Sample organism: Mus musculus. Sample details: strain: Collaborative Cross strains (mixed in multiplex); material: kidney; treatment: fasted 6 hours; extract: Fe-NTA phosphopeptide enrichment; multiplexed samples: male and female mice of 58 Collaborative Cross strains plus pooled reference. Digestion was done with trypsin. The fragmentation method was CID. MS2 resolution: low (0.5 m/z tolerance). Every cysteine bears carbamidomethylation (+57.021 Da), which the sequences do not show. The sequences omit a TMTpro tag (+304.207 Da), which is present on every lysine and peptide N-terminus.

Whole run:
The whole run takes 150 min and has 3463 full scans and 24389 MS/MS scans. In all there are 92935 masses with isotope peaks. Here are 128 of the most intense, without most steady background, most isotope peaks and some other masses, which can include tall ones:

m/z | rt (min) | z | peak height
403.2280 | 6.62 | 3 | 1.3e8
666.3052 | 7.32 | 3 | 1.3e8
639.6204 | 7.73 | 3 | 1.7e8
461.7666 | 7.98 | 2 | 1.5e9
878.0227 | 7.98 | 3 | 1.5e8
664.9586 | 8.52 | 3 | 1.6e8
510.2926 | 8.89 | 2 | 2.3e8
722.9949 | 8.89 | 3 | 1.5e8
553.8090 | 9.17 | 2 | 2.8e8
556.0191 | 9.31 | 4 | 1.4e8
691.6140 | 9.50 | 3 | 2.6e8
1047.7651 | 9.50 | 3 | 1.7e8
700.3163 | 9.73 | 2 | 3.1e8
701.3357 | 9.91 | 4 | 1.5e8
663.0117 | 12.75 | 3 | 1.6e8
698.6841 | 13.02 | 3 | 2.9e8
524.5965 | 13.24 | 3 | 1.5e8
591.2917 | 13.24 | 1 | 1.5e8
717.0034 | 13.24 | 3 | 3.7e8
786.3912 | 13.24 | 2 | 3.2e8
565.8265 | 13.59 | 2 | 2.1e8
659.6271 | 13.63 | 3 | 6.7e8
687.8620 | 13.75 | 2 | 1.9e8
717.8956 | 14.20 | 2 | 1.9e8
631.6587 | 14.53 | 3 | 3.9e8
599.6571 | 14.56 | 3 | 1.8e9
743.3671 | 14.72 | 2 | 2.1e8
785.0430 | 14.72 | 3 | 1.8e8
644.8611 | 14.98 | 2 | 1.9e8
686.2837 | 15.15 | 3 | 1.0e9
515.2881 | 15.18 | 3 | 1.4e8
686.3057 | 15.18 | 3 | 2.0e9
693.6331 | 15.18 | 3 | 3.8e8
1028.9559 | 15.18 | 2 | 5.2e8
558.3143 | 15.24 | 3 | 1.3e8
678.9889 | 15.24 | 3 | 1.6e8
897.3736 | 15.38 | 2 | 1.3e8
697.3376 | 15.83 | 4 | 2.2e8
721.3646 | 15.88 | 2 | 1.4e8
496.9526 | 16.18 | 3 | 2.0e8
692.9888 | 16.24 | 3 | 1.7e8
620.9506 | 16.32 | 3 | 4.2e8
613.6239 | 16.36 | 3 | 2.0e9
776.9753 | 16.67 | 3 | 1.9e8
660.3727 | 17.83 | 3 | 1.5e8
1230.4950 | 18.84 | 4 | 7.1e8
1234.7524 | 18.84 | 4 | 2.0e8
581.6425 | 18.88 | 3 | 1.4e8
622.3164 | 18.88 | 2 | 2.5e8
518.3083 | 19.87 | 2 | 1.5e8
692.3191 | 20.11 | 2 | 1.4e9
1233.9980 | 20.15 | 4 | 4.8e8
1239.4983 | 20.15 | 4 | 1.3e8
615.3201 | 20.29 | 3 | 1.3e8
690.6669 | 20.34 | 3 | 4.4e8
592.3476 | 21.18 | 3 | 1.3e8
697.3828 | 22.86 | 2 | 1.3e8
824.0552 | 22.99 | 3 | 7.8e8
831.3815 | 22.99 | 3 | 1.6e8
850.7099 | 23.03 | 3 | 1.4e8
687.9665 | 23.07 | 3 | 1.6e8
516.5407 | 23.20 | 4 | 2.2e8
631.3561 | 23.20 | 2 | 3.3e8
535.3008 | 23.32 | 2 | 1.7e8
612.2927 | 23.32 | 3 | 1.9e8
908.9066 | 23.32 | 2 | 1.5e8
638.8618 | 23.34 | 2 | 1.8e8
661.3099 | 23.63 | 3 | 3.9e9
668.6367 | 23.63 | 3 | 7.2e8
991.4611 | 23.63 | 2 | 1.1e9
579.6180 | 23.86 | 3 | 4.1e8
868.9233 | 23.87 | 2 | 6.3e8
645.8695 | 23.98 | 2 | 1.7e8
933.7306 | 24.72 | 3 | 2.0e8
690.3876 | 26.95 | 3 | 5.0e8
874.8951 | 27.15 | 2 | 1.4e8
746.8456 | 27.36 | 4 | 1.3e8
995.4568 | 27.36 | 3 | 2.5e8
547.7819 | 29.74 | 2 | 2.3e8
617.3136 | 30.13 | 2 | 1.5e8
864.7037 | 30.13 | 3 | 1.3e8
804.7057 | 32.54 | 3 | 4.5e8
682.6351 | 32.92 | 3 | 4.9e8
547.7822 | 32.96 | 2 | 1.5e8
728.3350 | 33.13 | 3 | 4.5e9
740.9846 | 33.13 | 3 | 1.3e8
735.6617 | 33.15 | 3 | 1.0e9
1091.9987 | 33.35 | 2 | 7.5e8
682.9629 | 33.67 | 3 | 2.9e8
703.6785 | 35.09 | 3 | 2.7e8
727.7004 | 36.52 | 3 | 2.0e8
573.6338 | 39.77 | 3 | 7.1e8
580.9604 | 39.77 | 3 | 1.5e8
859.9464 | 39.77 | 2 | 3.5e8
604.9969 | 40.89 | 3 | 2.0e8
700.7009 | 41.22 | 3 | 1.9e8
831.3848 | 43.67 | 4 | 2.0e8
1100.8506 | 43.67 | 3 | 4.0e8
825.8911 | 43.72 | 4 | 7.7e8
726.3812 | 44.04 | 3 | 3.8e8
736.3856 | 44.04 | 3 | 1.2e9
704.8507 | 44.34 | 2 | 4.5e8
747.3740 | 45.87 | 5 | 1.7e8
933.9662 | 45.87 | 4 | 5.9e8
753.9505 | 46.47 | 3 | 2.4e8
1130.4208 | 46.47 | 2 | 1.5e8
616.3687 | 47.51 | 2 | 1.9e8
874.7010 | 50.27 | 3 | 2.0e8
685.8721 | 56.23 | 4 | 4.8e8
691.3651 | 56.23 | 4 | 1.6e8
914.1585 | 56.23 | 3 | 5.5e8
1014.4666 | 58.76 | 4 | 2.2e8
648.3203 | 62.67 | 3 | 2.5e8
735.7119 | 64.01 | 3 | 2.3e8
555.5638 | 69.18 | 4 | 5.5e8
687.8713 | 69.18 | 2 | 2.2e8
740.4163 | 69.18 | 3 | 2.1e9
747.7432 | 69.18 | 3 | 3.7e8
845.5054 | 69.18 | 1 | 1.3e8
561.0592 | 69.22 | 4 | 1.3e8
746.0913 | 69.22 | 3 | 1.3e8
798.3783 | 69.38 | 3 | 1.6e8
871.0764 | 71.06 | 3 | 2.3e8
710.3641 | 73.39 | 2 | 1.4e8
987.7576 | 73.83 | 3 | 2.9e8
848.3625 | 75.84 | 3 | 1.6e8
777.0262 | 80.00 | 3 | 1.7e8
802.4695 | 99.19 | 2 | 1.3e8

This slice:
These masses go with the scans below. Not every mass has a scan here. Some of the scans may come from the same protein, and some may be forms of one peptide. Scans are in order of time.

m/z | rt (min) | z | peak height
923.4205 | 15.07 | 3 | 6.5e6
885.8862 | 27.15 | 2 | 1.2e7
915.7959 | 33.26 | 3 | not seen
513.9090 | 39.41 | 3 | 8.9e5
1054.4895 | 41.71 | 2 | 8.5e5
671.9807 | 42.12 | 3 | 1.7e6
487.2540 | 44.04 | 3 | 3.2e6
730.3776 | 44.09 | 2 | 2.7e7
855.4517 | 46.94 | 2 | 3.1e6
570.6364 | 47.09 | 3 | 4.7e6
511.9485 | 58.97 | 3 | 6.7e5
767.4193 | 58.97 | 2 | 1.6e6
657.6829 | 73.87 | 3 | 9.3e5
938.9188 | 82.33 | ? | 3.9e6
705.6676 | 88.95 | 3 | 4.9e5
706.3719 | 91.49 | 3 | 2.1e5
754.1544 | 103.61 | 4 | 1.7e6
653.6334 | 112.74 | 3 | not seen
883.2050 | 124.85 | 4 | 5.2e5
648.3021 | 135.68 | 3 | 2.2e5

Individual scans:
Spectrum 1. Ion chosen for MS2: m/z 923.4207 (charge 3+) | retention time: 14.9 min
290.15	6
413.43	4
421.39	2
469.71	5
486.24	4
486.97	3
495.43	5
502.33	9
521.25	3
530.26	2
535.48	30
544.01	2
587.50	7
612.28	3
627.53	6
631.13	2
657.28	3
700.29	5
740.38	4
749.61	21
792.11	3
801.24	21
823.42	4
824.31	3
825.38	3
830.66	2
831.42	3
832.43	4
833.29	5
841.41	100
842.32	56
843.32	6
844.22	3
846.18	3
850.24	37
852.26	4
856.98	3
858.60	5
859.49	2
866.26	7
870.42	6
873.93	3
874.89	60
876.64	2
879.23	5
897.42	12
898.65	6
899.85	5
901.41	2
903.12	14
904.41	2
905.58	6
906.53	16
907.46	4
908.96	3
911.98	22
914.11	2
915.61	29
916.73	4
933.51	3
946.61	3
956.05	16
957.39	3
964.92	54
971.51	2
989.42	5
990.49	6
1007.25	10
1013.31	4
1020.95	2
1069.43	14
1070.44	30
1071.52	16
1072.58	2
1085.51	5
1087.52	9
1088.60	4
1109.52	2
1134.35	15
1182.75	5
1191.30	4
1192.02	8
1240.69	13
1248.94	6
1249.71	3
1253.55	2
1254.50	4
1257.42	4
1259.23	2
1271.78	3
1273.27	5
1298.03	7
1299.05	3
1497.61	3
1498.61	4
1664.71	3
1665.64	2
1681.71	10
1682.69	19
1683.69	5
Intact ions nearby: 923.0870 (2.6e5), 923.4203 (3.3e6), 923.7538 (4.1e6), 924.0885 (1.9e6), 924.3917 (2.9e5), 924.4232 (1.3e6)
Call: RGSTT(+79.97)SIPSPQSDGGDPNQPDDR - doubtful; alternatively RGST(+79.97)TSIPSPQSDGGDPNQPDDR - doubtful; alternatively RGS(+79.97)TTSIPSPQSDGGDPNQPDDR - doubtful; alternatively RGSTTS(+79.97)IPSPQSDGGDPNQPDDR - doubtful
From: Nucleotidyltransferase MB21D2 (Mb21d2, Q8C525)
Annotation, assuming the first:
  841.41 y7
  842.32 y7 M+1
  964.92 b16++
  850.24 b13++
  1070.44 y10
  535.48 b7-H2O++ or y10++
  915.61 b16-H3PO4++
  801.24 b13-H3PO4++
  749.61 y14++
  1071.52 y10 M+1
  1134.35 b19++
  1681.71 y16
  502.33 y4
  1087.52 b7
  870.42 b5-NH3
  290.15 y2
  495.43 b7-H3PO4++
  823.42 y7-H2O
  1088.60 b7 M+1
  1191.30 b21-H3PO4++
  957.39 b6-NH3
  612.28 y5-H2O
  1271.78 b9
  1497.61 y14
  1664.71 y16-NH3
  1665.64 y16-NH3 M+1
  544.01 b8-H3PO4++
  1020.95 b18-H3PO4++

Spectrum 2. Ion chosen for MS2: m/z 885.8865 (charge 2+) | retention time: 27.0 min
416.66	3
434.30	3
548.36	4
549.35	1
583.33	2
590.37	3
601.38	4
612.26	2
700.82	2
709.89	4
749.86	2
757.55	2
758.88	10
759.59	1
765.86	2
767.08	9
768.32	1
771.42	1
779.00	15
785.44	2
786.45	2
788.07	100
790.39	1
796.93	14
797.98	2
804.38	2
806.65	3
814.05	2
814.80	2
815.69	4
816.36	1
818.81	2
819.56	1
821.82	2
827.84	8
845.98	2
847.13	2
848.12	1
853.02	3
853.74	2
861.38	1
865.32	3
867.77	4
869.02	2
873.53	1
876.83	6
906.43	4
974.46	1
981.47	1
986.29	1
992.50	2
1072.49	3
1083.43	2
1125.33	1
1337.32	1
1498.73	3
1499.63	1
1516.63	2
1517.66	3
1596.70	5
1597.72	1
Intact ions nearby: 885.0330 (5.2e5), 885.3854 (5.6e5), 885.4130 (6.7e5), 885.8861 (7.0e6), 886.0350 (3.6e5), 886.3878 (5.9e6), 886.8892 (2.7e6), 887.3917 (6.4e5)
Call: not identified

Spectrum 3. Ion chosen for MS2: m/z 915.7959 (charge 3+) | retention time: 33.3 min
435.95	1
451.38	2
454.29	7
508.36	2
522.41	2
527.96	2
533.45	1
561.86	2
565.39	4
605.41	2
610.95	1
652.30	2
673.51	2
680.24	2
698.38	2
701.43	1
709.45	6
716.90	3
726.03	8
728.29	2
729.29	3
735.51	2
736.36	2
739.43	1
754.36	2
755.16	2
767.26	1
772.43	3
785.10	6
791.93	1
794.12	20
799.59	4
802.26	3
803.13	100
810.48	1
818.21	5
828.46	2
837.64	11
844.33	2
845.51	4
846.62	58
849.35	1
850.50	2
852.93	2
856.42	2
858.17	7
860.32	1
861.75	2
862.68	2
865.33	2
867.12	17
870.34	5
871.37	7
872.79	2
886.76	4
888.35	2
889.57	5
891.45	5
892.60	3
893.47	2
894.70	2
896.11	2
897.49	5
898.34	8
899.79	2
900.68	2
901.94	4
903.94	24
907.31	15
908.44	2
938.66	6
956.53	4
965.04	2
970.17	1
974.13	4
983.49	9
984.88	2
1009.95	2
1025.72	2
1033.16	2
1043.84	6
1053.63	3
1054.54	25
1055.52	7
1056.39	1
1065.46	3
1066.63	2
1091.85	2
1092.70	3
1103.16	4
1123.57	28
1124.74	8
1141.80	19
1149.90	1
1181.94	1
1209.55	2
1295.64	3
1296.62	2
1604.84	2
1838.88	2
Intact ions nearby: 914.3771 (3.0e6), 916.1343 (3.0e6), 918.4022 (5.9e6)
Call: AAS(+79.97)GGAALASPGPGSGSGTPTGSGGK - confident
From: Ras-interacting protein 1 (Rasip1, Q3U0S6)
Annotation:
  803.13 y16++
  846.62 y17++
  1123.57 b10-H2O
  1054.54 b9
  794.12 y16-H2O++
  837.64 y17-H2O++
  983.49 b8
  726.03 y14++
  1124.74 b10-H2O M+1
  1055.52 b9 M+1
  454.29 y7++
  938.66 y19++
  709.45 y5
  870.34 b7
  889.57 y7-H2O
  956.53 b9-H3PO4
  565.39 y3
  974.13 y20++
  772.43 b7-H3PO4
  1065.46 y9
  1295.64 b12
  754.36 y15++
  728.29 b5
  1604.84 y16
  652.30 y4
  451.38 y1
  1066.63 y9 M+1
  1838.88 b19
  701.43 b6-H3PO4

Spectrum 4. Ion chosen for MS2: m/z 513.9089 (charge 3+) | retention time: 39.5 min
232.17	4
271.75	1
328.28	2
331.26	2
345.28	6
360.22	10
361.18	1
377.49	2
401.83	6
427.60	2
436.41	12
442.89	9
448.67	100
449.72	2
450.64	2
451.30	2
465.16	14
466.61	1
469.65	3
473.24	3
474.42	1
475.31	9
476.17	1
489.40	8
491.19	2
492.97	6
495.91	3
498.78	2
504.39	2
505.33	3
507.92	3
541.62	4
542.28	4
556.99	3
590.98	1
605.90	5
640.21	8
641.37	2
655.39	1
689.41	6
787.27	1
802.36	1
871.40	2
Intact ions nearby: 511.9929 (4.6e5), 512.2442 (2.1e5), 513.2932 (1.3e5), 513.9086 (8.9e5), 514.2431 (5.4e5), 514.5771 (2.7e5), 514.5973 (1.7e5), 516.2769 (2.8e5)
Call: SVS(+79.97)ELS(+79.97)LQGR - leaning; alternatively S(+79.97)VSELS(+79.97)LQGR - doubtful
From: Ras-interacting protein 1 (Rasip1, Q3U0S6)
Annotation, assuming the first:
  360.22 y3
  640.21 y5
  689.41 b4-H3PO4
  401.83 b5-H3PO4++
  605.90 b8-H3PO4++
  232.17 y2
  377.49 y6++
  641.37 y5 M+1
  361.18 y3 M+1
  802.36 b5-H3PO4
  655.39 y6-H3PO4

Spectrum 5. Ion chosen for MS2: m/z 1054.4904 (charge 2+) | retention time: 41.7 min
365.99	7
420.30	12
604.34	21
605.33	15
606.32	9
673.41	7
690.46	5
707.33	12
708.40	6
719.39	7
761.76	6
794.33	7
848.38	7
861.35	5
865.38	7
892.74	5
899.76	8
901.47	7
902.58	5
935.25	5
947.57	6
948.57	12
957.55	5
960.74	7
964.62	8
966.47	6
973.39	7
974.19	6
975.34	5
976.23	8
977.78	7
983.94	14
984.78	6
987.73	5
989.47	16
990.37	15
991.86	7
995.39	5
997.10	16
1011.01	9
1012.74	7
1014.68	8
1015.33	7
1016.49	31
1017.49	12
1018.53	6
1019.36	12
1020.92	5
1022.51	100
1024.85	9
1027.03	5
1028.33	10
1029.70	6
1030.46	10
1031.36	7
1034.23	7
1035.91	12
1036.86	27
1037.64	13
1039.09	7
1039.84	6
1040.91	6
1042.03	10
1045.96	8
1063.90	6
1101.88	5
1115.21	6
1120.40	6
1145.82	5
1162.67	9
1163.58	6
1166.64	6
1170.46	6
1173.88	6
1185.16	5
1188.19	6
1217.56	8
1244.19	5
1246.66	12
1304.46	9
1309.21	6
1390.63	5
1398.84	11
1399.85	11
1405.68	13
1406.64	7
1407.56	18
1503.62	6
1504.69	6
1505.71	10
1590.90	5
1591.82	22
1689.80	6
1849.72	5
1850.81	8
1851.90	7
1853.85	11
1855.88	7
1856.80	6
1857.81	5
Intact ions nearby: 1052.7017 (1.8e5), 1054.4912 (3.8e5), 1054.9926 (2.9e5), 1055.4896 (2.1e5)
Call: DSVTS(+79.97)AESVEDLTSQR - leaning; alternatively DSVTSAES(+79.97)VEDLTSQR - doubtful; alternatively DSVT(+79.97)SAESVEDLTSQR - doubtful
From: Leucine-rich repeat-containing protein 66 (Lrrc66, Q8K0B3)
Annotation, assuming the first:
  1016.49 y9-H2O
  604.34 y5
  420.30 b1
  1017.49 y9-H2O M+1
  707.33 b4
  1162.67 b9-H3PO4
  1217.56 y11-NH3
  848.38 y7
  719.39 y6
  1504.69 b11
  708.40 b4 M+1
  947.57 y8
  1503.62 y14-H3PO4
  1590.90 y15-H3PO4

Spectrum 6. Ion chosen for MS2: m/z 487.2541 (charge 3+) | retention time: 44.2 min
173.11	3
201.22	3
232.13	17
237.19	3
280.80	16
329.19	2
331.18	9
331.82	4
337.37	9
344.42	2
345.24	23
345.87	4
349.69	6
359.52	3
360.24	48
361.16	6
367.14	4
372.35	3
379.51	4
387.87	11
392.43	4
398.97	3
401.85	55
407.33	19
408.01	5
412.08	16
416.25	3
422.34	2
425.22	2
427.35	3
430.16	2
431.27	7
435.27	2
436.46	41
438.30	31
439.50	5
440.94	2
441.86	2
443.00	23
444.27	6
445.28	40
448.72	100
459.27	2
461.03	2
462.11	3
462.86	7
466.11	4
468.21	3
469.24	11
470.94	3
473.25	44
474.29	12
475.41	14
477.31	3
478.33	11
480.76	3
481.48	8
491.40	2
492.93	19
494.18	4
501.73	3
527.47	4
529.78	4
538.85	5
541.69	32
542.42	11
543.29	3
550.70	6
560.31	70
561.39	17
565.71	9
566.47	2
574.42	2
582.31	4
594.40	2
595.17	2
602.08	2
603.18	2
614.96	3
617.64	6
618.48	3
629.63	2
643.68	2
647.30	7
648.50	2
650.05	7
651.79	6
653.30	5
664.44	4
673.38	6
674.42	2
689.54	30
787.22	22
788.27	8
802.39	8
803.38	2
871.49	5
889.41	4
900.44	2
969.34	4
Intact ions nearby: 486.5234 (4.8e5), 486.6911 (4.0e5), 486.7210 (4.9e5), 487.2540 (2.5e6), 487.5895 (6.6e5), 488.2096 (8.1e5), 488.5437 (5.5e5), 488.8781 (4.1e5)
Call: SVS(+79.97)ELSLQGR - confident
From: Ras-interacting protein 1 (Rasip1, Q3U0S6)
Annotation:
  560.31 y5
  401.85 y7++ or b5-H3PO4++
  360.24 y3
  473.25 y4
  436.46 y8-H3PO4++
  445.28 b6-H3PO4++
  541.69 b7-H2O++
  787.22 b4
  232.13 y2
  561.39 y5 M+1
  280.80 y5++
  474.29 y4 M+1
  565.71 b8-H3PO4++
  337.37 y6++
  481.48 precursor-H2O+++
  802.39 y7
  788.27 b4 M+1
  673.38 y6
  361.16 y3 M+1
  871.49 y8-H3PO4
  491.40 b2
  674.42 y6 M+1
  803.38 y7 M+1
  900.44 b5

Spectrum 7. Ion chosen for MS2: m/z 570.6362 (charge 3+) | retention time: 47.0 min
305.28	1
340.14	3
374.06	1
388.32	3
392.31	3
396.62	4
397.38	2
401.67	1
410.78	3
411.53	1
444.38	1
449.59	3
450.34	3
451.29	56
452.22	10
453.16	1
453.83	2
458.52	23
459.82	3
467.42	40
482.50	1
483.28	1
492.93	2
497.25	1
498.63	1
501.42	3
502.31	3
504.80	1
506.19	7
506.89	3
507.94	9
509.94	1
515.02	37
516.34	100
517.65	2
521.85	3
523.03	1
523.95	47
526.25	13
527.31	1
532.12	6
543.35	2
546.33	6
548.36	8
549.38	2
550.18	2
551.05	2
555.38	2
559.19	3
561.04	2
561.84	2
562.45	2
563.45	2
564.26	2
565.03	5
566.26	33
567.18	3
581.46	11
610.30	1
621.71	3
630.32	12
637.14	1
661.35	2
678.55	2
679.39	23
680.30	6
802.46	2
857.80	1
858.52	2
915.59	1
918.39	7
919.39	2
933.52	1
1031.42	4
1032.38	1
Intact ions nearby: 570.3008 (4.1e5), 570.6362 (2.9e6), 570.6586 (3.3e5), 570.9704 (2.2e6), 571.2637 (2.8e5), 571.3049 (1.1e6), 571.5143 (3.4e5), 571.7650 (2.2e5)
Call: SS(+79.97)STGNLLDK - tentative; alternatively SSS(+79.97)TGNLLDK - doubtful; alternatively SSST(+79.97)GNLLDK - doubtful; alternatively S(+79.97)SSTGNLLDK - doubtful
From: BAR/IMD domain-containing adapter protein 2 (Baiap2, Q8BKX1)
Annotation, assuming the first:
  516.34 b7++
  451.29 y1
  523.95 b8-H3PO4++ or y7-H2O++
  467.42 b7-H3PO4++
  566.26 y2
  679.39 y3
  630.32 b9++
  581.46 b9-H3PO4++
  452.22 y1 M+1
  918.39 b6
  680.30 y3 M+1
  1031.42 b7
  410.78 b6-H3PO4++
  340.14 y3++
  459.82 b6++
  559.19 b2
  392.31 b1
  567.18 y2 M+1
  919.39 b6 M+1
  1032.38 b7 M+1

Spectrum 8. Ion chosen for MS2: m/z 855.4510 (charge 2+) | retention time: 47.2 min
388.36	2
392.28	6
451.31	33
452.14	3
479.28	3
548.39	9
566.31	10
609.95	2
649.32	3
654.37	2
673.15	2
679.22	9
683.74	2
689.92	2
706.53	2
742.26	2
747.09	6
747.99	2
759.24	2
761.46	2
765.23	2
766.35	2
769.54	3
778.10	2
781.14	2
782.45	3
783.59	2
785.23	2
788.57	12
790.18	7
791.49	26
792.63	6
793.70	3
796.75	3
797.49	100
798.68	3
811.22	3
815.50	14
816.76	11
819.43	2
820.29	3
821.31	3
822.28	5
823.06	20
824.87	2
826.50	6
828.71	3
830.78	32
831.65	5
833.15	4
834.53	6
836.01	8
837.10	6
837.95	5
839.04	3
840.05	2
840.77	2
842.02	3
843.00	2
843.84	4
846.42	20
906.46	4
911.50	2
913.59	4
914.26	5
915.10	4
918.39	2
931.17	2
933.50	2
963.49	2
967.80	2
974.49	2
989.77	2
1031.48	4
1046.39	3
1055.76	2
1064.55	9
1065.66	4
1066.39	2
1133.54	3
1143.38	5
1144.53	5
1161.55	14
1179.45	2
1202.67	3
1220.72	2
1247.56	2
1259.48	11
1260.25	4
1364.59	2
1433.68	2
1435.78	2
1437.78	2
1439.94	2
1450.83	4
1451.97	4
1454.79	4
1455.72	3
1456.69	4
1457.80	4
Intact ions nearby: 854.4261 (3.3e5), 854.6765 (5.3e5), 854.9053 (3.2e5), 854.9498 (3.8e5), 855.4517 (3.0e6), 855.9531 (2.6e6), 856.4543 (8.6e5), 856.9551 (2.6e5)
Call: SSS(+79.97)TGNLLDK - fairly confident; alternatively SS(+79.97)STGNLLDK - doubtful
From: BAR/IMD domain-containing adapter protein 2 (Baiap2, Q8BKX1)
Annotation, assuming the first:
  451.31 y1 or a2
  846.42 precursor-H2O++
  1161.55 b9-H3PO4
  1259.48 b9
  566.31 y2
  548.39 b3-H3PO4 or y2-H2O
  1064.55 y7
  679.22 y3
  392.28 b1
  1031.48 b7
  906.46 y5
  1065.66 y7 M+1
  649.32 b4-H3PO4
  479.28 b2
  820.29 b6-H3PO4
  1133.54 y8-H3PO4
  933.50 b7-H3PO4
  918.39 b6
  963.49 y6
  1220.72 y9-H3PO4

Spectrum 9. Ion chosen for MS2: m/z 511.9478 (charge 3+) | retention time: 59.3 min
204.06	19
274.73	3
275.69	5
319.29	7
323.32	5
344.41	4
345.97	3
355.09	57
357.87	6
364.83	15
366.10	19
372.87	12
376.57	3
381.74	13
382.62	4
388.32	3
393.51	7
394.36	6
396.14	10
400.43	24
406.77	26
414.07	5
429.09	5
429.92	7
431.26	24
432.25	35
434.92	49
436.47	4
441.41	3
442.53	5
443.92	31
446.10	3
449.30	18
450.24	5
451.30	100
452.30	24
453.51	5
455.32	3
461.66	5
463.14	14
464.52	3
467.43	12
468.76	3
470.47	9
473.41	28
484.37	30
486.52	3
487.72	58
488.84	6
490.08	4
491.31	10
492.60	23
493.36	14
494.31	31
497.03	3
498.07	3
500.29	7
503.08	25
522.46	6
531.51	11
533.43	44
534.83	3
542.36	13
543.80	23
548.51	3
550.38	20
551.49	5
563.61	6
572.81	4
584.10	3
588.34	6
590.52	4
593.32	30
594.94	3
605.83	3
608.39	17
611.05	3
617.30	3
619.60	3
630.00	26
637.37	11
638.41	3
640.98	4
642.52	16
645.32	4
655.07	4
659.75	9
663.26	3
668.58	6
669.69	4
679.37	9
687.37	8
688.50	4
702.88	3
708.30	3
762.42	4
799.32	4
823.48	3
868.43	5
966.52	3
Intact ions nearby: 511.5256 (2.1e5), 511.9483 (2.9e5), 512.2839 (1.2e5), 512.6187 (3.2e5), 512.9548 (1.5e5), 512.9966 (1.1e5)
Call: WPS(+79.97)AASVK - confident
From: Ras-interacting protein 1 (Rasip1, Q3U0S6)
Annotation:
  451.30 y1
  355.09 y4++
  533.43 b7-H2O++ or y2-NH3
  443.92 b6-H3PO4++
  400.43 b5-H3PO4++
  452.30 y1 M+1
  492.60 b6++
  550.38 y2
  449.30 b5++
  364.83 b4-H3PO4++
  542.36 b7++
  637.37 y3
  491.31 b1
  588.34 b2
  551.49 y2 M+1
  638.41 y3 M+1

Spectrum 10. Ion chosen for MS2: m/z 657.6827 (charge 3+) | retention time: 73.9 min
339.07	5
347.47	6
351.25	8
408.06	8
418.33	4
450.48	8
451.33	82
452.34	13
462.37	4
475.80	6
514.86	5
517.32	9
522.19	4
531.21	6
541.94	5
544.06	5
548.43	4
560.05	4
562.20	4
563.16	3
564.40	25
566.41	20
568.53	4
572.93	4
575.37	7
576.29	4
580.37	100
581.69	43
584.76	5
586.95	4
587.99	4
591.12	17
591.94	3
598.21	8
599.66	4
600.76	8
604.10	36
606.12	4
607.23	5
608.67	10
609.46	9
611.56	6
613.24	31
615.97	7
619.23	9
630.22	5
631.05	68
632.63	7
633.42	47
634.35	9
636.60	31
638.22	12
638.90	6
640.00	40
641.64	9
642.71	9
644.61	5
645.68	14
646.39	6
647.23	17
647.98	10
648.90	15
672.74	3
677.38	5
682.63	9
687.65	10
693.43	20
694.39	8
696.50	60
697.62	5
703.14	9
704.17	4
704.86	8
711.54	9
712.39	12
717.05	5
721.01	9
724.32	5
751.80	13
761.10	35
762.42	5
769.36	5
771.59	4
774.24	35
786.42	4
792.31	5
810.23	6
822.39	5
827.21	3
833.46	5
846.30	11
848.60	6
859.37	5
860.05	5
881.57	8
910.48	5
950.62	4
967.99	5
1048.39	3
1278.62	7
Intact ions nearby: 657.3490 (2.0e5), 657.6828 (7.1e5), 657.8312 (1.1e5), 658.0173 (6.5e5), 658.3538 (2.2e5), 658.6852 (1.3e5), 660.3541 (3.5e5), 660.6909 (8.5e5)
Call: LTNTS(+79.97)FTEIEK - leaning; alternatively LTNT(+79.97)SFTEIEK - doubtful
From: ADP-ribosylation factor GTPase-activating protein 3 (Arfgap3, Q9D8S3)
Annotation, assuming the first:
  580.37 y2
  451.33 y1
  631.05 b8-H2O++
  696.50 b9++
  633.42 b3
  640.00 b8++
  761.10 b10++
  693.43 y3
  566.41 b7-H2O++
  591.12 b8-H3PO4++
  647.23 b9-H3PO4++
  452.34 y1 M+1
  751.80 b10-H2O++
  619.23 y7++
  634.35 b3 M+1
  694.39 y3 M+1
  1278.62 b8
  475.80 b6-H3PO4++
  822.39 y4
  418.33 b1
  462.37 y5++
  950.62 b6-H3PO4
  1048.39 b6

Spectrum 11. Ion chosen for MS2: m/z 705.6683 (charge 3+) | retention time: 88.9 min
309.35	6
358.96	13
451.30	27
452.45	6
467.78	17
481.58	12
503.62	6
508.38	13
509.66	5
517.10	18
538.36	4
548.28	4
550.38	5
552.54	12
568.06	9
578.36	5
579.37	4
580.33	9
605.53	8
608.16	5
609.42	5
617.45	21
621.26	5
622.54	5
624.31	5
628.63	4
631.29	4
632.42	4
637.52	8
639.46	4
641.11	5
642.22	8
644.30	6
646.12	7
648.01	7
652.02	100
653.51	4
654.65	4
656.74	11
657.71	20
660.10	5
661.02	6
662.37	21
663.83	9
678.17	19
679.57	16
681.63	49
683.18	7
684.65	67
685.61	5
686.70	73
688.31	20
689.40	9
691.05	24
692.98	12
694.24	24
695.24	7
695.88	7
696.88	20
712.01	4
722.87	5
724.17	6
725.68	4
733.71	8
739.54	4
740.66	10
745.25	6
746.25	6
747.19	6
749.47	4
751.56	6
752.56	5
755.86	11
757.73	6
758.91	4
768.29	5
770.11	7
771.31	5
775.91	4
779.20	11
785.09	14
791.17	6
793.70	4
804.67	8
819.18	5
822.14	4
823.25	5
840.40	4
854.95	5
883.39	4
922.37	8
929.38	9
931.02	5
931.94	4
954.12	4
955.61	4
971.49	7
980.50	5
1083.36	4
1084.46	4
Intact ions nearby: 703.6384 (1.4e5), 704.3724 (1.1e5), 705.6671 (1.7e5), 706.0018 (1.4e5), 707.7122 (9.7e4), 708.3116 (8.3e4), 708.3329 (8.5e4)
Call: RSS(+79.97)VFAAEIM(+15.99)DAFDR - leaning; alternatively RS(+79.97)SVFAAEIM(+15.99)DAFDR - doubtful
From: Bcl-2-related ovarian killer protein (Bok, O35425)
Annotation, assuming the first:
  517.10 b6++
  467.78 b6-H3PO4++
  358.96 b4-H3PO4++
  508.38 y4
  552.54 b7++
  481.58 b5++
  755.86 b11-H3PO4++
  779.20 y14-H3PO4++
  568.06 b8-H3PO4++
  624.31 b9-H3PO4++
  548.28 b2
  883.39 y7

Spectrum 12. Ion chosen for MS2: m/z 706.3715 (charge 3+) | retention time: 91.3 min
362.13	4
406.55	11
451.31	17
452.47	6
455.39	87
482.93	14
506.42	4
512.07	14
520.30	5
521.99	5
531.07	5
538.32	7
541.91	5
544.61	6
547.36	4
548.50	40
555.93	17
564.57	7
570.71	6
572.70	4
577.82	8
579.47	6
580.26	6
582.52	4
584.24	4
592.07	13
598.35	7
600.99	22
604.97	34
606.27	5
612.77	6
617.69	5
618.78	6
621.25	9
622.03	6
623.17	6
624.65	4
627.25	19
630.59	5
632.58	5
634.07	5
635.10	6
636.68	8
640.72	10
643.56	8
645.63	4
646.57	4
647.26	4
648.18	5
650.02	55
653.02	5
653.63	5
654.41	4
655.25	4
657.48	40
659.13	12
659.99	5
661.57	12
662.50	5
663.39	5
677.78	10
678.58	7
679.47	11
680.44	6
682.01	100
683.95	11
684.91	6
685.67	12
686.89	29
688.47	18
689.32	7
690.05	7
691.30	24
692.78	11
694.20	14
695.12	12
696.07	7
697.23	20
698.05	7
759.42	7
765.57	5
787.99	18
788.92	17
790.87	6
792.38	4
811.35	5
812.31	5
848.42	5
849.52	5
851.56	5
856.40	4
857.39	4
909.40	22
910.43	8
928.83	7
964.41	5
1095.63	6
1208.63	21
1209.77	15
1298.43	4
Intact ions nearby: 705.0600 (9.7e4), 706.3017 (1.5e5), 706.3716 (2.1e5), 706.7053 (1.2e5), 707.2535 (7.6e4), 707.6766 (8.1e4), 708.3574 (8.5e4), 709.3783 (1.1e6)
Call: VGSGDMLMLPPS(+79.97)PK - confident
From: Brefeldin A-inhibited guanine nucleotide-exchange protein 3 (Arfgef3, Q3UGY8)
Annotation:
  455.39 y5++
  548.50 y2 or b8++
  604.97 b9++
  909.40 y5
  1208.63 b9
  451.31 y1
  1209.77 b9 M+1
  512.07 y6++
  482.93 b7++
  692.78 b11-H2O++
  406.55 y5-H3PO4++ or y4++
  910.43 y5 M+1
  1095.63 b8
  452.47 y1 M+1
  851.56 b6
  520.30 a3
  964.41 b7

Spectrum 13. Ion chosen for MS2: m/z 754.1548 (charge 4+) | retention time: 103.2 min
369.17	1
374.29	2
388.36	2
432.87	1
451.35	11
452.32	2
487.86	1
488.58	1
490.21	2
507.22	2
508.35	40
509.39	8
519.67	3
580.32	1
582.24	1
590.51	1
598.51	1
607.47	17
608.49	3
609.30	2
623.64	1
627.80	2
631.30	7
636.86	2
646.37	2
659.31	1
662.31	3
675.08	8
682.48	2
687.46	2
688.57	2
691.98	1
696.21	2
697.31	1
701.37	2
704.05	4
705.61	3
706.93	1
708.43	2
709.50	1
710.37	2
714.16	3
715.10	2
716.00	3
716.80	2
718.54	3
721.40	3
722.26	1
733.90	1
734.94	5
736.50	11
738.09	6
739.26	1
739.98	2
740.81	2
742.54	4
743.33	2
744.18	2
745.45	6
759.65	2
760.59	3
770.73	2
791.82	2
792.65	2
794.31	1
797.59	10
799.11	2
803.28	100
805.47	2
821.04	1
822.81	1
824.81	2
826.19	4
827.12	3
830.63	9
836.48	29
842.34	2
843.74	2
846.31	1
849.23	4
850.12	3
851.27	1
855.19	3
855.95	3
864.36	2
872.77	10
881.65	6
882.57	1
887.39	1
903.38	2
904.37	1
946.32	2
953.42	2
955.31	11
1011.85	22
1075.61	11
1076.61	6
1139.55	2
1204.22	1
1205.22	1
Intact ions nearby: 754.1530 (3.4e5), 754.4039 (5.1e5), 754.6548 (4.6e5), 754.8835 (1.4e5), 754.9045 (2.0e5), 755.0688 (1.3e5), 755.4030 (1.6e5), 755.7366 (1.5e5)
Call: S(+79.97)PPGSARPQELVGTFIQQEVGK - leaning; alternatively SPPGS(+79.97)ARPQELVGTFIQQEVGK - doubtful; alternatively SPPGSARPQELVGT(+79.97)FIQQEVGK - doubtful
From: Protein transport protein Sec16A (Sec16a, E9QAT4)
Annotation, assuming the first:
  803.28 y12-H2O++ or b19+++
  508.35 y2
  1011.85 b16++
  607.47 y3
  955.31 b15++
  1075.61 b17++
  736.50 y4
  451.35 y1
  872.77 b14-H2O++
  509.39 y2 M+1
  704.05 b11-H3PO4++
  608.49 y3 M+1
  718.54 y4-H2O
  452.32 y1 M+1

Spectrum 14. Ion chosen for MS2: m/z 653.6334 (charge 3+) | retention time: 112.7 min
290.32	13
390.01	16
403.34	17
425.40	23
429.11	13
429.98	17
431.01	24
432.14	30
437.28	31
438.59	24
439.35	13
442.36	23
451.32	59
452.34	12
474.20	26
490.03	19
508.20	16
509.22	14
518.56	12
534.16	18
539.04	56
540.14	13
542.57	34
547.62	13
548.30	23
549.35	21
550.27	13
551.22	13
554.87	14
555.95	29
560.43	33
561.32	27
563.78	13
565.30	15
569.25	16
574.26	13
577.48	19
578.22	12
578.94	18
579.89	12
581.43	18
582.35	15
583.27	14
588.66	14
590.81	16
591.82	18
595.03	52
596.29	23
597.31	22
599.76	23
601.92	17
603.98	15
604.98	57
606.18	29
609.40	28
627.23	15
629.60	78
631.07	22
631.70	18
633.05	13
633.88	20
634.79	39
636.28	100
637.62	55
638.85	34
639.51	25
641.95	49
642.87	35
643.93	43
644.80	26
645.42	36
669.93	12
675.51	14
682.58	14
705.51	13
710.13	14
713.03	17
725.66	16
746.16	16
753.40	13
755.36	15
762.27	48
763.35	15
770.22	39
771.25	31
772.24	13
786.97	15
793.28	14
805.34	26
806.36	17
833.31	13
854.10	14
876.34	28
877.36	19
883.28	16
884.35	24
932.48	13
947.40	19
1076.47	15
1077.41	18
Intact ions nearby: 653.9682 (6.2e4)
Call: SS(+79.97)VFAAEIM(+15.99)DAFDR - leaning; alternatively S(+79.97)SVFAAEIM(+15.99)DAFDR - doubtful
From: Bcl-2-related ovarian killer protein (Bok, O35425)
Annotation, assuming the first:
  539.04 b7++
  595.03 b8++
  762.27 b11++
  770.22 y6
  542.57 y9++
  437.28 y3
  876.34 b5
  805.34 b4
  442.36 y7++
  877.36 b5 M+1
  947.40 b6
  806.36 b4 M+1
  713.03 b11-H3PO4++
  508.20 y4
  883.28 y7
  1076.47 b7

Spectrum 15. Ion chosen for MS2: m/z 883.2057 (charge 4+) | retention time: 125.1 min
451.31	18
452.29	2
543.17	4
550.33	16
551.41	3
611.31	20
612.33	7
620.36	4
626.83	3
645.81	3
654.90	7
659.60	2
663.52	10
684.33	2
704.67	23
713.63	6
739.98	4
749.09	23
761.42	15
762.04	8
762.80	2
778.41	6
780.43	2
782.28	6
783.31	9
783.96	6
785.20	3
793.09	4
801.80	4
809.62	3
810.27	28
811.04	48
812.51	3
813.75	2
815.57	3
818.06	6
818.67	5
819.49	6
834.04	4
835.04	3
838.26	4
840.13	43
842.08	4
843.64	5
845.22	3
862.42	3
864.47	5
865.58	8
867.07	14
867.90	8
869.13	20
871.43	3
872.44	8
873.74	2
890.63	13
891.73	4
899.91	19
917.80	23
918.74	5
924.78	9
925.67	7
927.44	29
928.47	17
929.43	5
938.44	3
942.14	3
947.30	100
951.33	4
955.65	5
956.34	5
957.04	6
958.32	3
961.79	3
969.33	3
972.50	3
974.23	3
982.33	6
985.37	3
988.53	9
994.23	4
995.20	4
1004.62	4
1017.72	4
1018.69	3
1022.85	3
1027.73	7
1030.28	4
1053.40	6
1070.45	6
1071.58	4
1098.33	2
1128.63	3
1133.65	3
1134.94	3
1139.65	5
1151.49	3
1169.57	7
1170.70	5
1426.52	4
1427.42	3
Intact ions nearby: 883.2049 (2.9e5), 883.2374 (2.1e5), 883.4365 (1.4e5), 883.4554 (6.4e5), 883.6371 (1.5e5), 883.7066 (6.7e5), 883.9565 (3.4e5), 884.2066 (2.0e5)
Call: TDVESDCQSVASITIPGNVS(+79.97)PPIDLVK - confident
From: Rho GTPase-activating protein 42 (Arhgap42, B2RQE8)
Annotation:
  947.30 b15-H2O++
  840.13 b13-H2O++
  810.27 y12++
  917.80 y14++
  749.09 b11++ or b4
  899.91 b14++
  451.31 y1
  550.33 y2
  761.42 y4-NH3 or y12-H3PO4++
  867.07 y13++
  890.63 b14-H2O++
  663.52 y3
  988.53 y6
  762.04 y11++
  778.41 y4
  951.33 b6
  620.36 b3
  551.41 y2 M+1
  452.29 y1 M+1

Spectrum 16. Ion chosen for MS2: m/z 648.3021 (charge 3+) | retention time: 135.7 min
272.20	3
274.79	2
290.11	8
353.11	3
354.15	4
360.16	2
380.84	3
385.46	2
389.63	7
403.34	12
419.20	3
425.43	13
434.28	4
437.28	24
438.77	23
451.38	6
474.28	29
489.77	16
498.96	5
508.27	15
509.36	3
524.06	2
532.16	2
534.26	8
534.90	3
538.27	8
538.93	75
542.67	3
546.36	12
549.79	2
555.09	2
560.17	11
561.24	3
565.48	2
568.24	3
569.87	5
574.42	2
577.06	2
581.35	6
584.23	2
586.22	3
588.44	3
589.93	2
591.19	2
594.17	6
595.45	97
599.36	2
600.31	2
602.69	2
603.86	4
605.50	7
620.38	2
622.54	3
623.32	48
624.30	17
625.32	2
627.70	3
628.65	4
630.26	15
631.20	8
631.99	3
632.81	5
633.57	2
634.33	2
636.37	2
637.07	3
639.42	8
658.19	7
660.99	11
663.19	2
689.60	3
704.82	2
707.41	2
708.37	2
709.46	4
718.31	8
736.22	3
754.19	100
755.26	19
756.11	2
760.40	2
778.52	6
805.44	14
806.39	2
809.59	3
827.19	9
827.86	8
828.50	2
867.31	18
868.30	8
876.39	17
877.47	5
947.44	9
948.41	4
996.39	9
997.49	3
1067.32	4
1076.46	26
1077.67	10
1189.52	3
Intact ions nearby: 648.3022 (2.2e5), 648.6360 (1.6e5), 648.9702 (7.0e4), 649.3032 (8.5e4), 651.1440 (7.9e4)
Call: SS(+79.97)VFAAEIMDAFDR - leaning; alternatively S(+79.97)SVFAAEIMDAFDR - doubtful
From: Bcl-2-related ovarian killer protein (Bok, O35425)
Annotation, assuming the first:
  754.19 y6
  595.45 b8++
  538.93 b7++
  623.32 y5
  474.28 b6++
  1076.46 b7
  437.28 y3
  438.77 b5++
  755.26 y6 M+1
  867.31 y7
  876.39 b5
  624.30 y5 M+1
  489.77 b7-H3PO4++ or y8-H2O++
  508.27 y4
  630.26 a3
  805.44 b4
  425.43 y7-H2O++ or b6-H3PO4++
  403.34 b4++
  546.36 b8-H3PO4++
  660.99 b9++
  947.44 b6
  827.19 b12++
  996.39 y8
  290.11 y2
  868.30 y7 M+1
  534.26 y9++
  658.19 b3
  569.87 y10++
  877.47 b5 M+1
  434.28 y7++
  1067.32 y9
  948.41 b6 M+1
  509.36 y4 M+1
  997.49 y8 M+1
  1189.52 b8
  419.20 y3-H2O
  707.41 b4-H3PO4
  806.39 b4 M+1

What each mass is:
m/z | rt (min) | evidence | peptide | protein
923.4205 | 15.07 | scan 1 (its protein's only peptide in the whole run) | RGSTT(+79.97)SIPSPQSDGGDPNQPDDR (site uncertain) | Mb21d2 (rests on one peptide)
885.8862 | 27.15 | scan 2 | unlabelled | -
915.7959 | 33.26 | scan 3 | AAS(+79.97)GGAALASPGPGSGSGTPTGSGGK | Rasip1
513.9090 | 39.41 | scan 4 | SVS(+79.97)ELS(+79.97)LQGR (site uncertain) | Rasip1
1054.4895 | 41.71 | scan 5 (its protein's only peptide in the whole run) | DSVTS(+79.97)AESVEDLTSQR (site uncertain) | Lrrc66 (rests on one peptide)
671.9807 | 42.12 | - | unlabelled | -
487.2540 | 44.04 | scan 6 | SVS(+79.97)ELSLQGR | Rasip1
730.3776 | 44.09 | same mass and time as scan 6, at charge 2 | SVS(+79.97)ELSLQGR | Rasip1
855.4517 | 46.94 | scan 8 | SSS(+79.97)TGNLLDK (site uncertain) | Baiap2
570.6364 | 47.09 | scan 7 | SS(+79.97)STGNLLDK (site uncertain) | Baiap2
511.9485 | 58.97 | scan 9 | WPS(+79.97)AASVK | Rasip1
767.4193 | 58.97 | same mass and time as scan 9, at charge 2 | WPS(+79.97)AASVK | Rasip1
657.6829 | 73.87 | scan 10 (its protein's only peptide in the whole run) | LTNTS(+79.97)FTEIEK (site uncertain) | Arfgap3 (rests on one peptide)
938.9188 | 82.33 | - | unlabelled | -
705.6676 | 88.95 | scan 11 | RSS(+79.97)VFAAEIM(+15.99)DAFDR (site uncertain) | Bok
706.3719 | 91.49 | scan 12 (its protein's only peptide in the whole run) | VGSGDMLMLPPS(+79.97)PK | Arfgef3 (rests on one peptide)
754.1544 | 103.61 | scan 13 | S(+79.97)PPGSARPQELVGTFIQQEVGK (site uncertain) | Sec16a
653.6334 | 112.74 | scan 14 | SS(+79.97)VFAAEIM(+15.99)DAFDR (site uncertain) | Bok
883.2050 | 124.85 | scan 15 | TDVESDCQSVASITIPGNVS(+79.97)PPIDLVK | Arhgap42
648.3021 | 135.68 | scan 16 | SS(+79.97)VFAAEIMDAFDR (site uncertain) | Bok

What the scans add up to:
- Scans 3, 4, 6 and 9: 3 peptides of Ras-interacting protein 1 (Rasip1, Q3U0S6). These scans cover residues 39-46, 284-309 and 320-329 of its 961 residues.
- Scans 11, 14 and 16: 2 peptides of Bcl-2-related ovarian killer protein (Bok, O35425). These scans cover residues 6-20 of its 213 residues.